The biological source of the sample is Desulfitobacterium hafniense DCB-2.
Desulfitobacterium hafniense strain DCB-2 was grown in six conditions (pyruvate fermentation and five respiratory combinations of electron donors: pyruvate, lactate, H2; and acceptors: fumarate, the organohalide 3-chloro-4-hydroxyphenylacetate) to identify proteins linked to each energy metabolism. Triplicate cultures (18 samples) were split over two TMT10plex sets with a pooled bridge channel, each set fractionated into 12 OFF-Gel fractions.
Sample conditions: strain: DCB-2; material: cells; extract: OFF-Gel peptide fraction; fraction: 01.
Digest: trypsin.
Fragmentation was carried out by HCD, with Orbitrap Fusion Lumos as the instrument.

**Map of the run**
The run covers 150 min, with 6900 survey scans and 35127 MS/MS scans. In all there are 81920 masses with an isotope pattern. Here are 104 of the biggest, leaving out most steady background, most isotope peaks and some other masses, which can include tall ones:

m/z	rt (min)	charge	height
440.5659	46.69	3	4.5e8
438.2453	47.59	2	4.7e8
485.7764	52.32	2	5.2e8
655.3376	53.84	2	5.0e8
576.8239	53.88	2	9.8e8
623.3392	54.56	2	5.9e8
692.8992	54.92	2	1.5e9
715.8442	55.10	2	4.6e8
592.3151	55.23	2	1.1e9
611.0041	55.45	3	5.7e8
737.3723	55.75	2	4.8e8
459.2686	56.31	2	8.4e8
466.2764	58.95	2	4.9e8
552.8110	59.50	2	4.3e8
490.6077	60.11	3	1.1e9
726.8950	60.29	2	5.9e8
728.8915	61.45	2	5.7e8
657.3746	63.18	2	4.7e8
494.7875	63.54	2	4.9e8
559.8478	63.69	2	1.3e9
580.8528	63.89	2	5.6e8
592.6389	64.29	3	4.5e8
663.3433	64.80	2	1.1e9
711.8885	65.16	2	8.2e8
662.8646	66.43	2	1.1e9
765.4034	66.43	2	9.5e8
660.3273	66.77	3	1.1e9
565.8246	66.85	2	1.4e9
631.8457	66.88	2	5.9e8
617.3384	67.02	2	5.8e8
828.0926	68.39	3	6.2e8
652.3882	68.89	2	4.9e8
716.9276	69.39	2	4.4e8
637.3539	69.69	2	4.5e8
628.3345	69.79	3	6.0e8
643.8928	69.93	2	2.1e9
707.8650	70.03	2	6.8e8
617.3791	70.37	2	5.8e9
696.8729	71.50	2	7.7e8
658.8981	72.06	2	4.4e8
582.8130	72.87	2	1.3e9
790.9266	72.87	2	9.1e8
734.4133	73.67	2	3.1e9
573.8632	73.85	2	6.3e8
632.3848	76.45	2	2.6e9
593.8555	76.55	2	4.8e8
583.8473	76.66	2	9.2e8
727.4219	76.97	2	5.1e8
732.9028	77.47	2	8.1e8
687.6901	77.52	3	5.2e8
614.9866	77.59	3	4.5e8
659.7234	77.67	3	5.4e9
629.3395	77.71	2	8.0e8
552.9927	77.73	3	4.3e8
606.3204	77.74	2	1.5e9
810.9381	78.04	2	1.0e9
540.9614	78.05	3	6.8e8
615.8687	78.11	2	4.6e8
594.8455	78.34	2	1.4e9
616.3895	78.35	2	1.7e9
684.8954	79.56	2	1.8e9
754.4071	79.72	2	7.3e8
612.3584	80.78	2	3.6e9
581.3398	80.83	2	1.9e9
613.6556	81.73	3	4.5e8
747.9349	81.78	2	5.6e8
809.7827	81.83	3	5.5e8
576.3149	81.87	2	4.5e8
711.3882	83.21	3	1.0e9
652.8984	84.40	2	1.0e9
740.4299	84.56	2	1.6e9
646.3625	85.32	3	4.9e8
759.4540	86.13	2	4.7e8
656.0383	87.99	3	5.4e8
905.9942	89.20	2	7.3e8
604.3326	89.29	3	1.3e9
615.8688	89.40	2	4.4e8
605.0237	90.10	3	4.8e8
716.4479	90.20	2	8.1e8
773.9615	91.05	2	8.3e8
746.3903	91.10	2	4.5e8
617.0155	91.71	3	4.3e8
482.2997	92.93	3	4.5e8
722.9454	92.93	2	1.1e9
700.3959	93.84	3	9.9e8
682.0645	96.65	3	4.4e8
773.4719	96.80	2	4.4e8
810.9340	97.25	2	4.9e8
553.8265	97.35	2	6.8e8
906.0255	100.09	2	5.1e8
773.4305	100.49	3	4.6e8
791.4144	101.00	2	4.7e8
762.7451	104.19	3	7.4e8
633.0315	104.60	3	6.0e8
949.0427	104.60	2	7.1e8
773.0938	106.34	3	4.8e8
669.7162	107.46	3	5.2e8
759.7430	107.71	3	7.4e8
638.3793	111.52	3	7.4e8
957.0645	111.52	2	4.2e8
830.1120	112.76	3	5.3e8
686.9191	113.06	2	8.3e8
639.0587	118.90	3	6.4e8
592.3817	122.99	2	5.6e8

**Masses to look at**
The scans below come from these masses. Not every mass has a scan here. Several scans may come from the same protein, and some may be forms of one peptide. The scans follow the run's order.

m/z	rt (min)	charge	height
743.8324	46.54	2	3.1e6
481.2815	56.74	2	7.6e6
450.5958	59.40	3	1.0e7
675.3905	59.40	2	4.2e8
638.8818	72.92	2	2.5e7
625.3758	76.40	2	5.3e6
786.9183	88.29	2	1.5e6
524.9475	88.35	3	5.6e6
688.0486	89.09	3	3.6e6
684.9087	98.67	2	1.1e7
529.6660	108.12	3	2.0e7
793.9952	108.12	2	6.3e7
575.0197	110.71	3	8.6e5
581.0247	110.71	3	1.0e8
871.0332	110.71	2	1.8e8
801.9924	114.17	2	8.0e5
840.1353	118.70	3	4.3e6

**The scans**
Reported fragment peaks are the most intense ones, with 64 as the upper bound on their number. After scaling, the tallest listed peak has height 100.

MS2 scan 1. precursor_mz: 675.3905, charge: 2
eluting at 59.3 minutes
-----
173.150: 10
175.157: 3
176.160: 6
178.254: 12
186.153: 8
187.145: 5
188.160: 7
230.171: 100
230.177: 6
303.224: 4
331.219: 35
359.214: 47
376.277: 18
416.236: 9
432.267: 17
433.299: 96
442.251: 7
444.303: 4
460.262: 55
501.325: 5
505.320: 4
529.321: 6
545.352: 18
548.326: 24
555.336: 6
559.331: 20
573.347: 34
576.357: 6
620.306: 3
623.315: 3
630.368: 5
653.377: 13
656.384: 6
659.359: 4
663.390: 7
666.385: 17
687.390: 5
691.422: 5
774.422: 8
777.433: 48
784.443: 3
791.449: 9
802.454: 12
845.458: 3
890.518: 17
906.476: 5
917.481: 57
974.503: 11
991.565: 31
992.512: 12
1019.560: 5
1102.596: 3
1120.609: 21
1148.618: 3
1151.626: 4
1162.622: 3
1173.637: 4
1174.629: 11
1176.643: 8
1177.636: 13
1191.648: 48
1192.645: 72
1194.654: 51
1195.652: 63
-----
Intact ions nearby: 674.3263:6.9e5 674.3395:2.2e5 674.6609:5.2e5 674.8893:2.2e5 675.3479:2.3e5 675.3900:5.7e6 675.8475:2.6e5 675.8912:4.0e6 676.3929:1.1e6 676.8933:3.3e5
Proposed sequence: (+229.16)-TLDQSAEK(+229.16)
Assignment confidence: 0.90
Protein: Small ribosomal subunit protein uS10 (rpsJ, B8G1W5)
Peak assignments:
230.171 → intact tag
331.219 → b1
559.331 → b3
376.277 → y1
666.385 → p-H2O++
974.503 → b7
791.449 → y5
774.422 → b5
663.390 → y4
576.357 → y3
687.390 → b4
1019.560 → y7
906.476 → y6
303.224 → a1
505.320 → y2
444.303 → b2
845.458 → b6
Probably co-isolated: (+229.16)-ETITQDGK(+229.16), charge 2, m/z 675.39; its peaks: y2 433.299, b2 460.262, y3 548.326, b3 573.347, y5 777.433, b5 802.454, y6 890.518, b6 917.481, y7 991.565

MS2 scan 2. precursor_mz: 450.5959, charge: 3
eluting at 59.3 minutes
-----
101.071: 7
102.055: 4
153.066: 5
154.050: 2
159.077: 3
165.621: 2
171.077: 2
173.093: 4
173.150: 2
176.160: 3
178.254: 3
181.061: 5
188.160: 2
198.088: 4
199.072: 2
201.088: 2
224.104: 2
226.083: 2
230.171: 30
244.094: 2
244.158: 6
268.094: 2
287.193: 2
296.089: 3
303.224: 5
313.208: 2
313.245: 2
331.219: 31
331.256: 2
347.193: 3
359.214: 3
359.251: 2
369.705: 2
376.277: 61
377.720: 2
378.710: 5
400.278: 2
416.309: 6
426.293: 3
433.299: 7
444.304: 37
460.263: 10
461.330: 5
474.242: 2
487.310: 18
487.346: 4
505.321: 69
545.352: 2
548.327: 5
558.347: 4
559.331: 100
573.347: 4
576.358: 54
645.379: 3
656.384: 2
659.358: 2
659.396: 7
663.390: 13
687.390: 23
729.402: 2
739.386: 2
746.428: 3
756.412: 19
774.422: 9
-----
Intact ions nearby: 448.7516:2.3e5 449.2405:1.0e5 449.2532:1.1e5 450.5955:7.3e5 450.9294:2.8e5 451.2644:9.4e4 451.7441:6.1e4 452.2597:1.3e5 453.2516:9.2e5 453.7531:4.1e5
Same neutral mass as scan 1, at another charge and at about the same time. Recurring here: that scan's b2, b3, b4, b5, y1, y2, y3 and y4.
Proposed sequence: (+229.16)-TLDQSAEK(+229.16)
Assignment confidence: 0.99
Protein: Small ribosomal subunit protein uS10 (rpsJ, B8G1W5)
Peak assignments:
559.331 → b3
505.321 → y2
376.277 → y1
576.358 → y3
444.304 → b2
331.219 → b1
230.171 → intact tag
687.390 → b4
756.412 → b5-H2O
487.310 → y2-H2O
663.390 → y4
774.422 → b5
101.071 → immonium Q
659.396 → a4
416.309 → a2
244.158 → y2-H2O++
303.224 → a1
558.347 → y3-H2O
102.055 → immonium E
173.093 → internal AE-CO
746.428 → a5
426.293 → b2-H2O
159.077 → internal SA
645.379 → y4-H2O
201.088 → internal AE
244.094 → internal DQ
359.251 → y1-NH3

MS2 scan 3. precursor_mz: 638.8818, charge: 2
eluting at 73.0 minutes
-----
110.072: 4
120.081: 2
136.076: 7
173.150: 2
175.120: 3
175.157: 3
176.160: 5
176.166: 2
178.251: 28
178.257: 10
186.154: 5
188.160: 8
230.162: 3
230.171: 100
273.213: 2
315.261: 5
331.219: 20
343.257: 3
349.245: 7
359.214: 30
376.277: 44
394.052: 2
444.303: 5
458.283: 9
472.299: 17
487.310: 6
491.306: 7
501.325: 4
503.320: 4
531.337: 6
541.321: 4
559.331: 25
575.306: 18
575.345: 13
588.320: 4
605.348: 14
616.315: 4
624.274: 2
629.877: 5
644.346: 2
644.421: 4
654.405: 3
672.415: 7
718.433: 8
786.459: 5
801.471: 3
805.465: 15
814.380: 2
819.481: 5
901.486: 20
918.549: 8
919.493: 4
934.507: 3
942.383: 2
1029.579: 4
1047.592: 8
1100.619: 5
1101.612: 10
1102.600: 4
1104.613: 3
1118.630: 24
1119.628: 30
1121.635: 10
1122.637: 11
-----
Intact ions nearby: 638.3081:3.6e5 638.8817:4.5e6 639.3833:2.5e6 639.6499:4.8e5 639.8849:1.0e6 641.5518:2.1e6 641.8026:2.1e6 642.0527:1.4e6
Proposed sequence: (+229.16)-ELSINDK(+229.16)
Assignment confidence: 0.99
Protein: S-adenosylmethionine decarboxylase proenzyme (speD, B8G177)
Peak assignments:
230.171 → intact tag
376.277 → y1
359.214 → b1
559.331 → b3
331.219 → a1
901.486 → b6
472.299 → b2
805.465 → y5
605.348 → y3
718.433 → y4
918.549 → y6
672.415 → b4
491.306 → y2
531.337 → a3
629.877 → p-H2O++
444.303 → a2
786.459 → b5
541.321 → b3-H2O
588.320 → y3-NH3
644.421 → a4
654.405 → b4-H2O

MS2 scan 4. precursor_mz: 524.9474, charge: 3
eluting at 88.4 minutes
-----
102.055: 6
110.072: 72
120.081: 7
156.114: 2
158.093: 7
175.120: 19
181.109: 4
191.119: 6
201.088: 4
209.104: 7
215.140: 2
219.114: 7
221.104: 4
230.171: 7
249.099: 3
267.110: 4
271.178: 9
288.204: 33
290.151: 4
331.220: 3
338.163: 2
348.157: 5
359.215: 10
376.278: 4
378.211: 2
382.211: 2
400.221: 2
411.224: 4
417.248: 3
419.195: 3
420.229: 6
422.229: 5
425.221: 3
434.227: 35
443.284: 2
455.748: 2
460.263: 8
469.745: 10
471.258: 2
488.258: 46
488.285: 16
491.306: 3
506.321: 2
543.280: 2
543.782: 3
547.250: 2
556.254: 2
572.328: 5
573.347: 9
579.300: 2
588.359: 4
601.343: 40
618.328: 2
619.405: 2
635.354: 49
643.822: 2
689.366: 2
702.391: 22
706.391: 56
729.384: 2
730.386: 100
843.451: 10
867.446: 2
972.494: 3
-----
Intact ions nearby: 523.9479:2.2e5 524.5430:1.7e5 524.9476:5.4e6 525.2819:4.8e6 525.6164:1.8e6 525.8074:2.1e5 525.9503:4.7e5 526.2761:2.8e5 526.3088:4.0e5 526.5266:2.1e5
Proposed sequence: (+229.16)-EELEHAFAELR
Assignment confidence: 0.99
Protein: Pirin domain protein (Dhaf_4026, B8FT20)
Peak assignments:
730.386 → b4
110.072 → immonium H
706.391 → y6
635.354 → y5
488.258 → b2
601.343 → b3
434.227 → b5++
288.204 → y2
702.391 → a4
175.120 → y1
488.285 → y4
469.745 → b6++
359.215 → b1
843.451 → y7
573.347 → a3
271.178 → y2-NH3
460.263 → a2
219.114 → internal AF
120.081 → immonium F
209.104 → internal HA
230.171 → intact tag
158.093 → y1-NH3
102.055 → immonium E
191.119 → internal AF-CO
348.157 → internal FAE
422.229 → y7++
201.088 → internal AE
181.109 → internal HA-CO
267.110 → internal EH
290.151 → internal AFA
417.248 → y3
331.220 → a1
425.221 → b5-H2O++
249.099 → internal EH-H2O
419.195 → internal AFAE
543.782 → b7++ isotope
972.494 → y8
471.258 → y4-NH3
543.280 → b7++
618.328 → y5-NH3
867.446 → b5
689.366 → y6-NH3
400.221 → y3-NH3

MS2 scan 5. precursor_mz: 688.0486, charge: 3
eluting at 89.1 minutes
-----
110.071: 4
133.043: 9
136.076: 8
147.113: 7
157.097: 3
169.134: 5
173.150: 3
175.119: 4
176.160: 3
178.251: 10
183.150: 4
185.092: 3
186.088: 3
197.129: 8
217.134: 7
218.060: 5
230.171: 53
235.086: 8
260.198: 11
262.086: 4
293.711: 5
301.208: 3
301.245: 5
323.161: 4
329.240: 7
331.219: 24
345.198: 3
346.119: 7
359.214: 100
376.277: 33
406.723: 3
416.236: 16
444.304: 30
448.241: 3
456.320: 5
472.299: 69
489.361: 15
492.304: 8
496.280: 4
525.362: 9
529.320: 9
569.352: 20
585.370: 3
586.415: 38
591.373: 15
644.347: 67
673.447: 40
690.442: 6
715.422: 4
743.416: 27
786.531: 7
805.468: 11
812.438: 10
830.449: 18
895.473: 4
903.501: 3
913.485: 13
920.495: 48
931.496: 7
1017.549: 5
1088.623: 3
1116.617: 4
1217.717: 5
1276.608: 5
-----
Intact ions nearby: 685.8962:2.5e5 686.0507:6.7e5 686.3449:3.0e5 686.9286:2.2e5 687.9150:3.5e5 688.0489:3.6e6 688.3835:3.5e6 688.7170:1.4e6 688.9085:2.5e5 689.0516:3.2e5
Proposed sequence: (+229.16)-ADIDVSTC(+57.02)GQISPLK(+229.16)
Assignment confidence: 0.99
Protein: S-adenosylmethionine decarboxylase proenzyme (speD, B8G177)
Peak assignments:
644.347 → b4
230.171 → intact tag
673.447 → y4
586.415 → y3
376.277 → y1
743.416 → b5
830.449 → b6
416.236 → b2
489.361 → y2
913.485 → b7-H2O
812.438 → b6-H2O
529.320 → b3
133.043 → immonium C(cam)
931.496 → b7
786.531 → y5
346.119 → internal C(+57.02)GQ
293.711 → y3++
1276.608 → b10
715.422 → a5
301.208 → b1
903.501 → a7

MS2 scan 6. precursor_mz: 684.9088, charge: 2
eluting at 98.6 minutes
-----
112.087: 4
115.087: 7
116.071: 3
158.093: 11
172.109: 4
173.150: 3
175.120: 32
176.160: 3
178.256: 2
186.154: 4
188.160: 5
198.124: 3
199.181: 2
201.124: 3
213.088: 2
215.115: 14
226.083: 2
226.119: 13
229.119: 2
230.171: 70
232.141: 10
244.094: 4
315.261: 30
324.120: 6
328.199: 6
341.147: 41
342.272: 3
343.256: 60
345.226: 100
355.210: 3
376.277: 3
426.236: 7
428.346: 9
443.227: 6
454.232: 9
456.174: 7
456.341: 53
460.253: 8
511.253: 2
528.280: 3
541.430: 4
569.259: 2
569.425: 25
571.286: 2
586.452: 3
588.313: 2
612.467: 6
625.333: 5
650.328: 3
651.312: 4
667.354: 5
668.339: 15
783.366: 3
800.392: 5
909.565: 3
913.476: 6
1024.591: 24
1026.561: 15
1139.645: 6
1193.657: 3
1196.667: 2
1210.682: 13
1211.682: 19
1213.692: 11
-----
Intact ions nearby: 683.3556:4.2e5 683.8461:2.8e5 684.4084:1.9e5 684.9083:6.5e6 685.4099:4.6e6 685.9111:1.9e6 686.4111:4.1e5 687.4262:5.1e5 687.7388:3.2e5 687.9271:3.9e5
Proposed sequence: (+229.16)-IILM(+15.99)GINHGR
Assignment confidence: 0.30
Protein: DUF2085 domain-containing protein (Dhaf_3402, B8FPI8), if the peptide is right
Peak assignments:
230.171 → intact tag
343.256 → b1
456.341 → b2
175.120 → y1
315.261 → a1
569.425 → b3
1026.561 → y9
215.115 → y2-NH3
158.093 → y1-NH3
232.141 → y2
428.346 → a2
913.476 → y8
800.392 → y7
541.430 → a3
112.087 → immonium R-NH3
783.366 → y7-NH3

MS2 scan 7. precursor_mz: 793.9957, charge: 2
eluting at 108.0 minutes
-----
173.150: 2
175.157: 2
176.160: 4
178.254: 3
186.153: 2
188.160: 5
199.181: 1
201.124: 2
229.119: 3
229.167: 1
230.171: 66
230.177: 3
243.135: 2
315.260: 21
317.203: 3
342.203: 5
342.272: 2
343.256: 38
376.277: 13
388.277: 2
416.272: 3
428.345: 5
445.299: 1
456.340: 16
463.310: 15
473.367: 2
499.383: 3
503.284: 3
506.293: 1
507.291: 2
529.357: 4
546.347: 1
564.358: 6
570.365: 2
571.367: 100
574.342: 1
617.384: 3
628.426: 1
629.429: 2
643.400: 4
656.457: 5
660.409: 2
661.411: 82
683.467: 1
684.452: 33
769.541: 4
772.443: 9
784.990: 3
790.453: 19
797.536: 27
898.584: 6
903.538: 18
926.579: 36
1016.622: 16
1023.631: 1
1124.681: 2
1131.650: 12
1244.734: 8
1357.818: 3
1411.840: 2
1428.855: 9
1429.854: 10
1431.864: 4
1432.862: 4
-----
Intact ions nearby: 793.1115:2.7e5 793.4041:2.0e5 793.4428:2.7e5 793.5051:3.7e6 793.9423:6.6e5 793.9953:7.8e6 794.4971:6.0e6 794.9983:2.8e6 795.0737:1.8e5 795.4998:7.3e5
Proposed sequence: (+229.16)-LIDILEPTSK(+229.16)
Assignment confidence: 0.99
Protein: Small ribosomal subunit protein uS10 (rpsJ, B8G1W5)
Peak assignments:
571.367 → b3
661.411 → y4
230.171 → intact tag
343.256 → b1
926.579 → b6
684.452 → b4
797.536 → b5
315.260 → a1
790.453 → y5
903.538 → y6
1016.622 → y7
456.340 → b2
463.310 → y2
376.277 → y1
1131.650 → y8
772.443 → y5-H2O
1244.734 → y9
564.358 → y3
898.584 → a6
656.457 → a4
342.203 → internal IDI
428.345 → a2
643.400 → y4-H2O
769.541 → a5
229.119 → internal ID
784.990 → p-H2O++
243.135 → internal LE
201.124 → internal ID-CO
1124.681 → b8
445.299 → y2-H2O
546.347 → y3-H2O
1023.631 → b7

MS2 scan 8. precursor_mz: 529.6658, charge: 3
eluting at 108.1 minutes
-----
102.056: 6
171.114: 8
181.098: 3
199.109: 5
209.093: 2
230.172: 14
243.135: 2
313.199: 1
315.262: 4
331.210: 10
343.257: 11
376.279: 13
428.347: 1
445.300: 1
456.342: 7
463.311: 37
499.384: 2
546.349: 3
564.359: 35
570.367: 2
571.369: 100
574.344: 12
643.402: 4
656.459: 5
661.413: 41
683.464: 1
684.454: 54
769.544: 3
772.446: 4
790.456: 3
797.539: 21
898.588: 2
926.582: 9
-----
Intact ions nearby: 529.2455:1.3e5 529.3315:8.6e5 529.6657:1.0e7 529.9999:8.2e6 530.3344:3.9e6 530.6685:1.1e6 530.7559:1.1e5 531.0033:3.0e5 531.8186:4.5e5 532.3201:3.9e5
Same neutral mass as scan 7, in a different charge state and at about the same time. Recurring here: scan 7's b4, b5, b6, y1, y2, y3, y4 and y5.
Proposed sequence: (+229.16)-LIDILEPTSK(+229.16)
Assignment confidence: 0.99
Protein: Small ribosomal subunit protein uS10 (rpsJ, B8G1W5)
Peak assignments:
571.369 → b3
684.454 → b4
661.413 → y4
463.311 → y2
564.359 → y3
797.539 → b5
230.172 → intact tag
376.279 → y1
343.257 → b1
331.210 → y4++
926.582 → b6
171.114 → internal PT-CO
456.342 → b2
102.056 → immonium E
656.459 → a4
199.109 → internal PT
772.446 → y5-H2O
643.402 → y4-H2O
315.262 → a1
546.349 → y3-H2O
769.544 → a5
181.098 → internal PT-H2O
790.456 → y5
243.135 → internal LE
898.588 → a6
445.300 → y2-H2O
428.347 → a2

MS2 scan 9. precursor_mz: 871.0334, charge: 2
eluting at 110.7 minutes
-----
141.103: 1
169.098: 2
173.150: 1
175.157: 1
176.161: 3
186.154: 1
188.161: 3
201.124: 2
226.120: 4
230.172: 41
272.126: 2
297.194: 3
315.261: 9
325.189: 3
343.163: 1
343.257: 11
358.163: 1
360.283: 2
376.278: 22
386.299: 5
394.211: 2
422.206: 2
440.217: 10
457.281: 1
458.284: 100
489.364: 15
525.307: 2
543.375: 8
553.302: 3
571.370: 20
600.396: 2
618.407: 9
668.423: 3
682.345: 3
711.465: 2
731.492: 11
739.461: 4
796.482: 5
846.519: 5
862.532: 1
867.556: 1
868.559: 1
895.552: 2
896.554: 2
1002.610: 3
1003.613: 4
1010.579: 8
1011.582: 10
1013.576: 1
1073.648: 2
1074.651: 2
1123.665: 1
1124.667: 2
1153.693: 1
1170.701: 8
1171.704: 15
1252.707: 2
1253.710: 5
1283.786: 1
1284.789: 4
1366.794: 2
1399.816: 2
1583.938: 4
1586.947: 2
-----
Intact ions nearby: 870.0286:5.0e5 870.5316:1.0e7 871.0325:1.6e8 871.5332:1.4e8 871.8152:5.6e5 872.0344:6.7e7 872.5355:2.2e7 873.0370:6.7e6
Proposed sequence: (+229.16)-LDLPAGVDIEIK(+229.16)
Assignment confidence: 0.99
Protein: Small ribosomal subunit protein uS10 (rpsJ, B8G1W5)
Peak assignments:
458.284 → b2
230.172 → intact tag
376.278 → y1
571.370 → b3
489.364 → y2
731.492 → y4
343.257 → b1
440.217 → internal PAGVD
315.261 → a1
618.407 → y3
1170.701 → y9
543.375 → a3
1010.579 → b8
796.482 → b6
846.519 → y5
1003.613 → y7 isotope
739.461 → b5
226.120 → internal PAG
1002.610 → y7
668.423 → b4
325.189 → internal PAGV
553.302 → internal PAGVDI
896.554 → b7 isotope
169.098 → internal PA
1252.707 → b10
895.552 → b7
600.396 → y3-H2O
711.465 → a5
1073.648 → y8
272.126 → internal GVD
1283.786 → y10
343.163 → internal AGVD
358.163 → internal DIE
1123.665 → b9
868.559 → a7 isotope
867.556 → a7
141.103 → internal PA-CO

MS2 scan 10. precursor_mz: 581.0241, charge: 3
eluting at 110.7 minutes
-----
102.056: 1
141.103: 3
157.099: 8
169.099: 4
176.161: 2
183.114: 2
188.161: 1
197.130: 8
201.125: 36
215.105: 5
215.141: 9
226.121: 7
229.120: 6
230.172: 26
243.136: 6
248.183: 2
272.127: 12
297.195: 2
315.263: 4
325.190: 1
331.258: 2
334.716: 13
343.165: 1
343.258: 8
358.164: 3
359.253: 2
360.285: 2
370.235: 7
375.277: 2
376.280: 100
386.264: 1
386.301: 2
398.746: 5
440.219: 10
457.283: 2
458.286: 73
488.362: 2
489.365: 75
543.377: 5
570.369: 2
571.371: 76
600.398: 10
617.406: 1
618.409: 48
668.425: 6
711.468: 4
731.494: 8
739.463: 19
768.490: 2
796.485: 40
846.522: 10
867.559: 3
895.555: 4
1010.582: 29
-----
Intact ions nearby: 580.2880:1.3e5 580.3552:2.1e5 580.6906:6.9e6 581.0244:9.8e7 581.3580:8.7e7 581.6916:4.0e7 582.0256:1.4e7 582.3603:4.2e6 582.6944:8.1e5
Same neutral mass as scan 9, in a different charge state and at about the same time. The peaks in common include scan 9's b6, b7, b8, y1, y2, y3, y4 and y5.
Proposed sequence: (+229.16)-LDLPAGVDIEIK(+229.16)
Assignment confidence: 0.99
Protein: Small ribosomal subunit protein uS10 (rpsJ, B8G1W5)
Peak assignments:
376.280 → y1
571.371 → b3
489.365 → y2
458.286 → b2
618.409 → y3
796.485 → b6
201.125 → internal DL-CO
1010.582 → b8
230.172 → intact tag
739.463 → b5
272.127 → internal GVD
600.398 → y3-H2O
440.219 → internal PAGVD
846.522 → y5
215.141 → internal IE-CO
731.494 → y4
157.099 → internal GV
343.258 → b1
226.121 → internal PAG
229.120 → internal DL
668.425 → b4
243.136 → internal IE
543.377 → a3
215.105 → internal VD
895.555 → b7
315.263 → a1
711.468 → a5
169.099 → internal PA
141.103 → internal PA-CO
358.164 → internal DIE
867.559 → a7
359.253 → y1-NH3
768.490 → a6
343.165 → internal AGVD
325.190 → internal PAGV
102.056 → immonium E

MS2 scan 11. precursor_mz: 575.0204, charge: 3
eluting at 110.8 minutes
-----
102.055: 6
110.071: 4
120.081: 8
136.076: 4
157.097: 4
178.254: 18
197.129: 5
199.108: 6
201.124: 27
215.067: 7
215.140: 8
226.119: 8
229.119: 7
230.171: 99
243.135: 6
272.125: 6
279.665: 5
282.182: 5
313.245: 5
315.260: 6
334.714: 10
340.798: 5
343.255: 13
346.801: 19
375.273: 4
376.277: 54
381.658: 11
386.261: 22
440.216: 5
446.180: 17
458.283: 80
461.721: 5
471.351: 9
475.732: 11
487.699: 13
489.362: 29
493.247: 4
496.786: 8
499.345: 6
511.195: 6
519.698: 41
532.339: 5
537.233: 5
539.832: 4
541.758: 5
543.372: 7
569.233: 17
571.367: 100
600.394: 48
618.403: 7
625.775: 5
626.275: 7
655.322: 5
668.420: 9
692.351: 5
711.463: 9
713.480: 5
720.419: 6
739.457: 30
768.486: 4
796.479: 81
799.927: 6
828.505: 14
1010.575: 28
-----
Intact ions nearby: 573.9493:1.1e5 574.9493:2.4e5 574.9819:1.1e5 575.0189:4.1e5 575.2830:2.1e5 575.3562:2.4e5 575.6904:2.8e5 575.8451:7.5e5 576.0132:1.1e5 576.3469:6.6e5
Compared with scan 10, the neutral mass is about 18.01 Da lighter. Shared peaks include scan 10's b2, b3, b4, b5, b6, b8, y1 and y2. Moved by the same mass: scan 10's y3 to 600.394, y4 to 713.480, y5 to 828.505.
Proposed sequence: (+229.16)-LDLPAGVDIE(-18.01)IK(+229.16)
Assignment confidence: 0.80
Protein: Small ribosomal subunit protein uS10 (rpsJ, B8G1W5), if the peptide is right
Peak assignments:
571.367 → b3
230.171 → intact tag
796.479 → b6
458.283 → b2
376.277 → y1
600.394 → y3
739.457 → b5
489.362 → y2
1010.575 → b8
201.124 → internal DL-CO
828.505 → y5
343.255 → b1
711.463 → a5
668.420 → b4
471.351 → y2-H2O
226.119 → internal PAG
229.119 → internal DL
543.372 → a3
315.260 → a1
272.125 → internal GVD
282.182 → internal LPA
713.480 → y4
440.216 → internal PAGVD
768.486 → a6
157.097 → internal GV

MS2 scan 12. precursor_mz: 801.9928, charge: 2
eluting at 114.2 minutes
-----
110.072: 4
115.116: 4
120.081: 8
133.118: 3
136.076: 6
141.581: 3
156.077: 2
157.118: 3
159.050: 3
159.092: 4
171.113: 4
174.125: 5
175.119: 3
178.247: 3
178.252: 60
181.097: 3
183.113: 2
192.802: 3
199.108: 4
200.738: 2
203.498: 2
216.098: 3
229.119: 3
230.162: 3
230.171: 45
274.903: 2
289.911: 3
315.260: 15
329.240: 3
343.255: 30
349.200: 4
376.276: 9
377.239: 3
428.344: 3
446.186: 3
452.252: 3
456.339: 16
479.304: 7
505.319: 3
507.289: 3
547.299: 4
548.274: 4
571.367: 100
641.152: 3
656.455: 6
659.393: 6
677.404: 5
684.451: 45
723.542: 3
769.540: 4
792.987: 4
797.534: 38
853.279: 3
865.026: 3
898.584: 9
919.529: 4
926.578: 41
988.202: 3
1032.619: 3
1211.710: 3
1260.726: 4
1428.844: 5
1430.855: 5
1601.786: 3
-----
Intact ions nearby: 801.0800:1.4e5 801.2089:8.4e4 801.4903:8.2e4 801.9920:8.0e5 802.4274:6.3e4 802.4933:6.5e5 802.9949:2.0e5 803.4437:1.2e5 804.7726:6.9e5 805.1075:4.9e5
Proposed sequence: (+229.16)-LIDILEP(+15.99)TSK(+229.16)
Assignment confidence: 0.35
Protein: Small ribosomal subunit protein uS10 (rpsJ, B8G1W5), if the peptide is right
Peak assignments:
571.367 → b3
230.171 → intact tag
684.451 → b4
926.578 → b6
797.534 → b5
343.255 → b1
456.339 → b2
315.260 → a1
376.276 → y1
898.584 → a6
659.393 → y4-H2O
656.455 → a4
677.404 → y4
792.987 → p-H2O++
769.540 → a5
1260.726 → y9
919.529 → y6
428.344 → a2
1032.619 → y7
229.119 → internal ID

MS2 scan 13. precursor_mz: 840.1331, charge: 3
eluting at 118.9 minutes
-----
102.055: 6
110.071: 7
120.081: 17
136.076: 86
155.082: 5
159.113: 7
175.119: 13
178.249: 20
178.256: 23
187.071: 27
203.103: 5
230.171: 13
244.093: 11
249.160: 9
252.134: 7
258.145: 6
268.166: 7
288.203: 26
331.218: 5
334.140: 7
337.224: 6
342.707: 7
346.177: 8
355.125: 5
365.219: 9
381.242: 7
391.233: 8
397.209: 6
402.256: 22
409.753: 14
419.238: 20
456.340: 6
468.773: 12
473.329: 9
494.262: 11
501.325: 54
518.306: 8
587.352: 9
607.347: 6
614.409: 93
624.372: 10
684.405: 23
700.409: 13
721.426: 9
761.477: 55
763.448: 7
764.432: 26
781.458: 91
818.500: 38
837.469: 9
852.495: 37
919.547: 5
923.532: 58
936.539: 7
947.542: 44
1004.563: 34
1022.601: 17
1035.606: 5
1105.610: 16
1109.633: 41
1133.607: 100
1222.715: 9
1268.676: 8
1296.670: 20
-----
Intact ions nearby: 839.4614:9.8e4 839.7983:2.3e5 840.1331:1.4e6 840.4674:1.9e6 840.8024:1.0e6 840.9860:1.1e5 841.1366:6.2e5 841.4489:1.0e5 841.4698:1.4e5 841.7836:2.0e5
Proposed sequence: (+229.16)-TAVLFGEGEYISVAAPPGLELR
Assignment confidence: 0.99
Protein: Pirin domain protein (Dhaf_4026, B8FT20)
Peak assignments:
1133.607 → b9
614.409 → b4
781.458 → y7
136.076 → immonium Y
923.532 → y9
761.477 → b5
501.325 → b3
947.542 → b7
1109.633 → y11
818.500 → b6
852.495 → y8
1004.563 → b8
187.071 → internal GE
764.432 → y7-NH3
288.203 → y2
684.405 → y6
402.256 → b2
1296.670 → b10
120.081 → immonium F
1022.601 → y10
1105.610 → a9
175.119 → y1
230.171 → intact tag
244.093 → internal GEG
494.262 → internal PPGLE
473.329 → a3
365.219 → internal PPGL
1222.715 → y12
587.352 → y5
391.233 → y7++
1268.676 → a10
342.707 → y6++
252.134 → internal PPG
763.448 → y7-H2O
268.166 → internal PGL
334.140 → internal FGE
607.347 → internal PPGLEL
258.145 → internal SVA
397.209 → internal PGLE
102.055 → immonium E
919.547 → a7
331.218 → b1
155.082 → internal PG

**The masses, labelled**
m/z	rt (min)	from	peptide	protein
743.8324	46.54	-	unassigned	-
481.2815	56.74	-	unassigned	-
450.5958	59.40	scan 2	(+229.16)-TLDQSAEK(+229.16)	rpsJ
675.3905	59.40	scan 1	(+229.16)-TLDQSAEK(+229.16)	rpsJ
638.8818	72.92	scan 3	(+229.16)-ELSINDK(+229.16)	speD
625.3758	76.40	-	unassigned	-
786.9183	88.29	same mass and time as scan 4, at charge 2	(+229.16)-EELEHAFAELR	Pirin domain protein (B8FT20)
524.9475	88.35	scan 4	(+229.16)-EELEHAFAELR	Pirin domain protein (B8FT20)
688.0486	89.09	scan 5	(+229.16)-ADIDVSTC(+57.02)GQISPLK(+229.16)	speD
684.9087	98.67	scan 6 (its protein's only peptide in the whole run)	(+229.16)-IILM(+15.99)GINHGR (only a guess)	DUF2085 domain-containing protein (B8FPI8), if the peptide is right (rests on one peptide)
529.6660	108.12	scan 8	(+229.16)-LIDILEPTSK(+229.16)	rpsJ
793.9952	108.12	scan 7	(+229.16)-LIDILEPTSK(+229.16)	rpsJ
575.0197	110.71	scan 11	(+229.16)-LDLPAGVDIE(-18.01)IK(+229.16) (uncertain)	rpsJ, if the peptide is right
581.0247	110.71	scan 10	(+229.16)-LDLPAGVDIEIK(+229.16)	rpsJ
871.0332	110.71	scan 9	(+229.16)-LDLPAGVDIEIK(+229.16)	rpsJ
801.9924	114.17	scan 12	(+229.16)-LIDILEP(+15.99)TSK(+229.16) (only a guess)	rpsJ, if the peptide is right
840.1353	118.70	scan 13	(+229.16)-TAVLFGEGEYISVAAPPGLELR	Pirin domain protein (B8FT20)

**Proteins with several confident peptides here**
- Scans 1, 2, 7, 8, 9 and 10: 3 peptides of Small ribosomal subunit protein uS10 (rpsJ, B8G1W5). These scans cover residues 17-24, 73-82 and 90-101 of its 102 residues. Scans 11 and 12 may belong here too.
- Scans 3 and 5: 2 peptides of S-adenosylmethionine decarboxylase proenzyme (speD, B8G177). These scans cover residues 145-159 and 247-253 of its 276 residues.
- Scans 4 and 13: 2 peptides of Pirin domain protein (Dhaf_4026, B8FT20). These scans cover residues 214-235 and 260-270 of its 278 residues.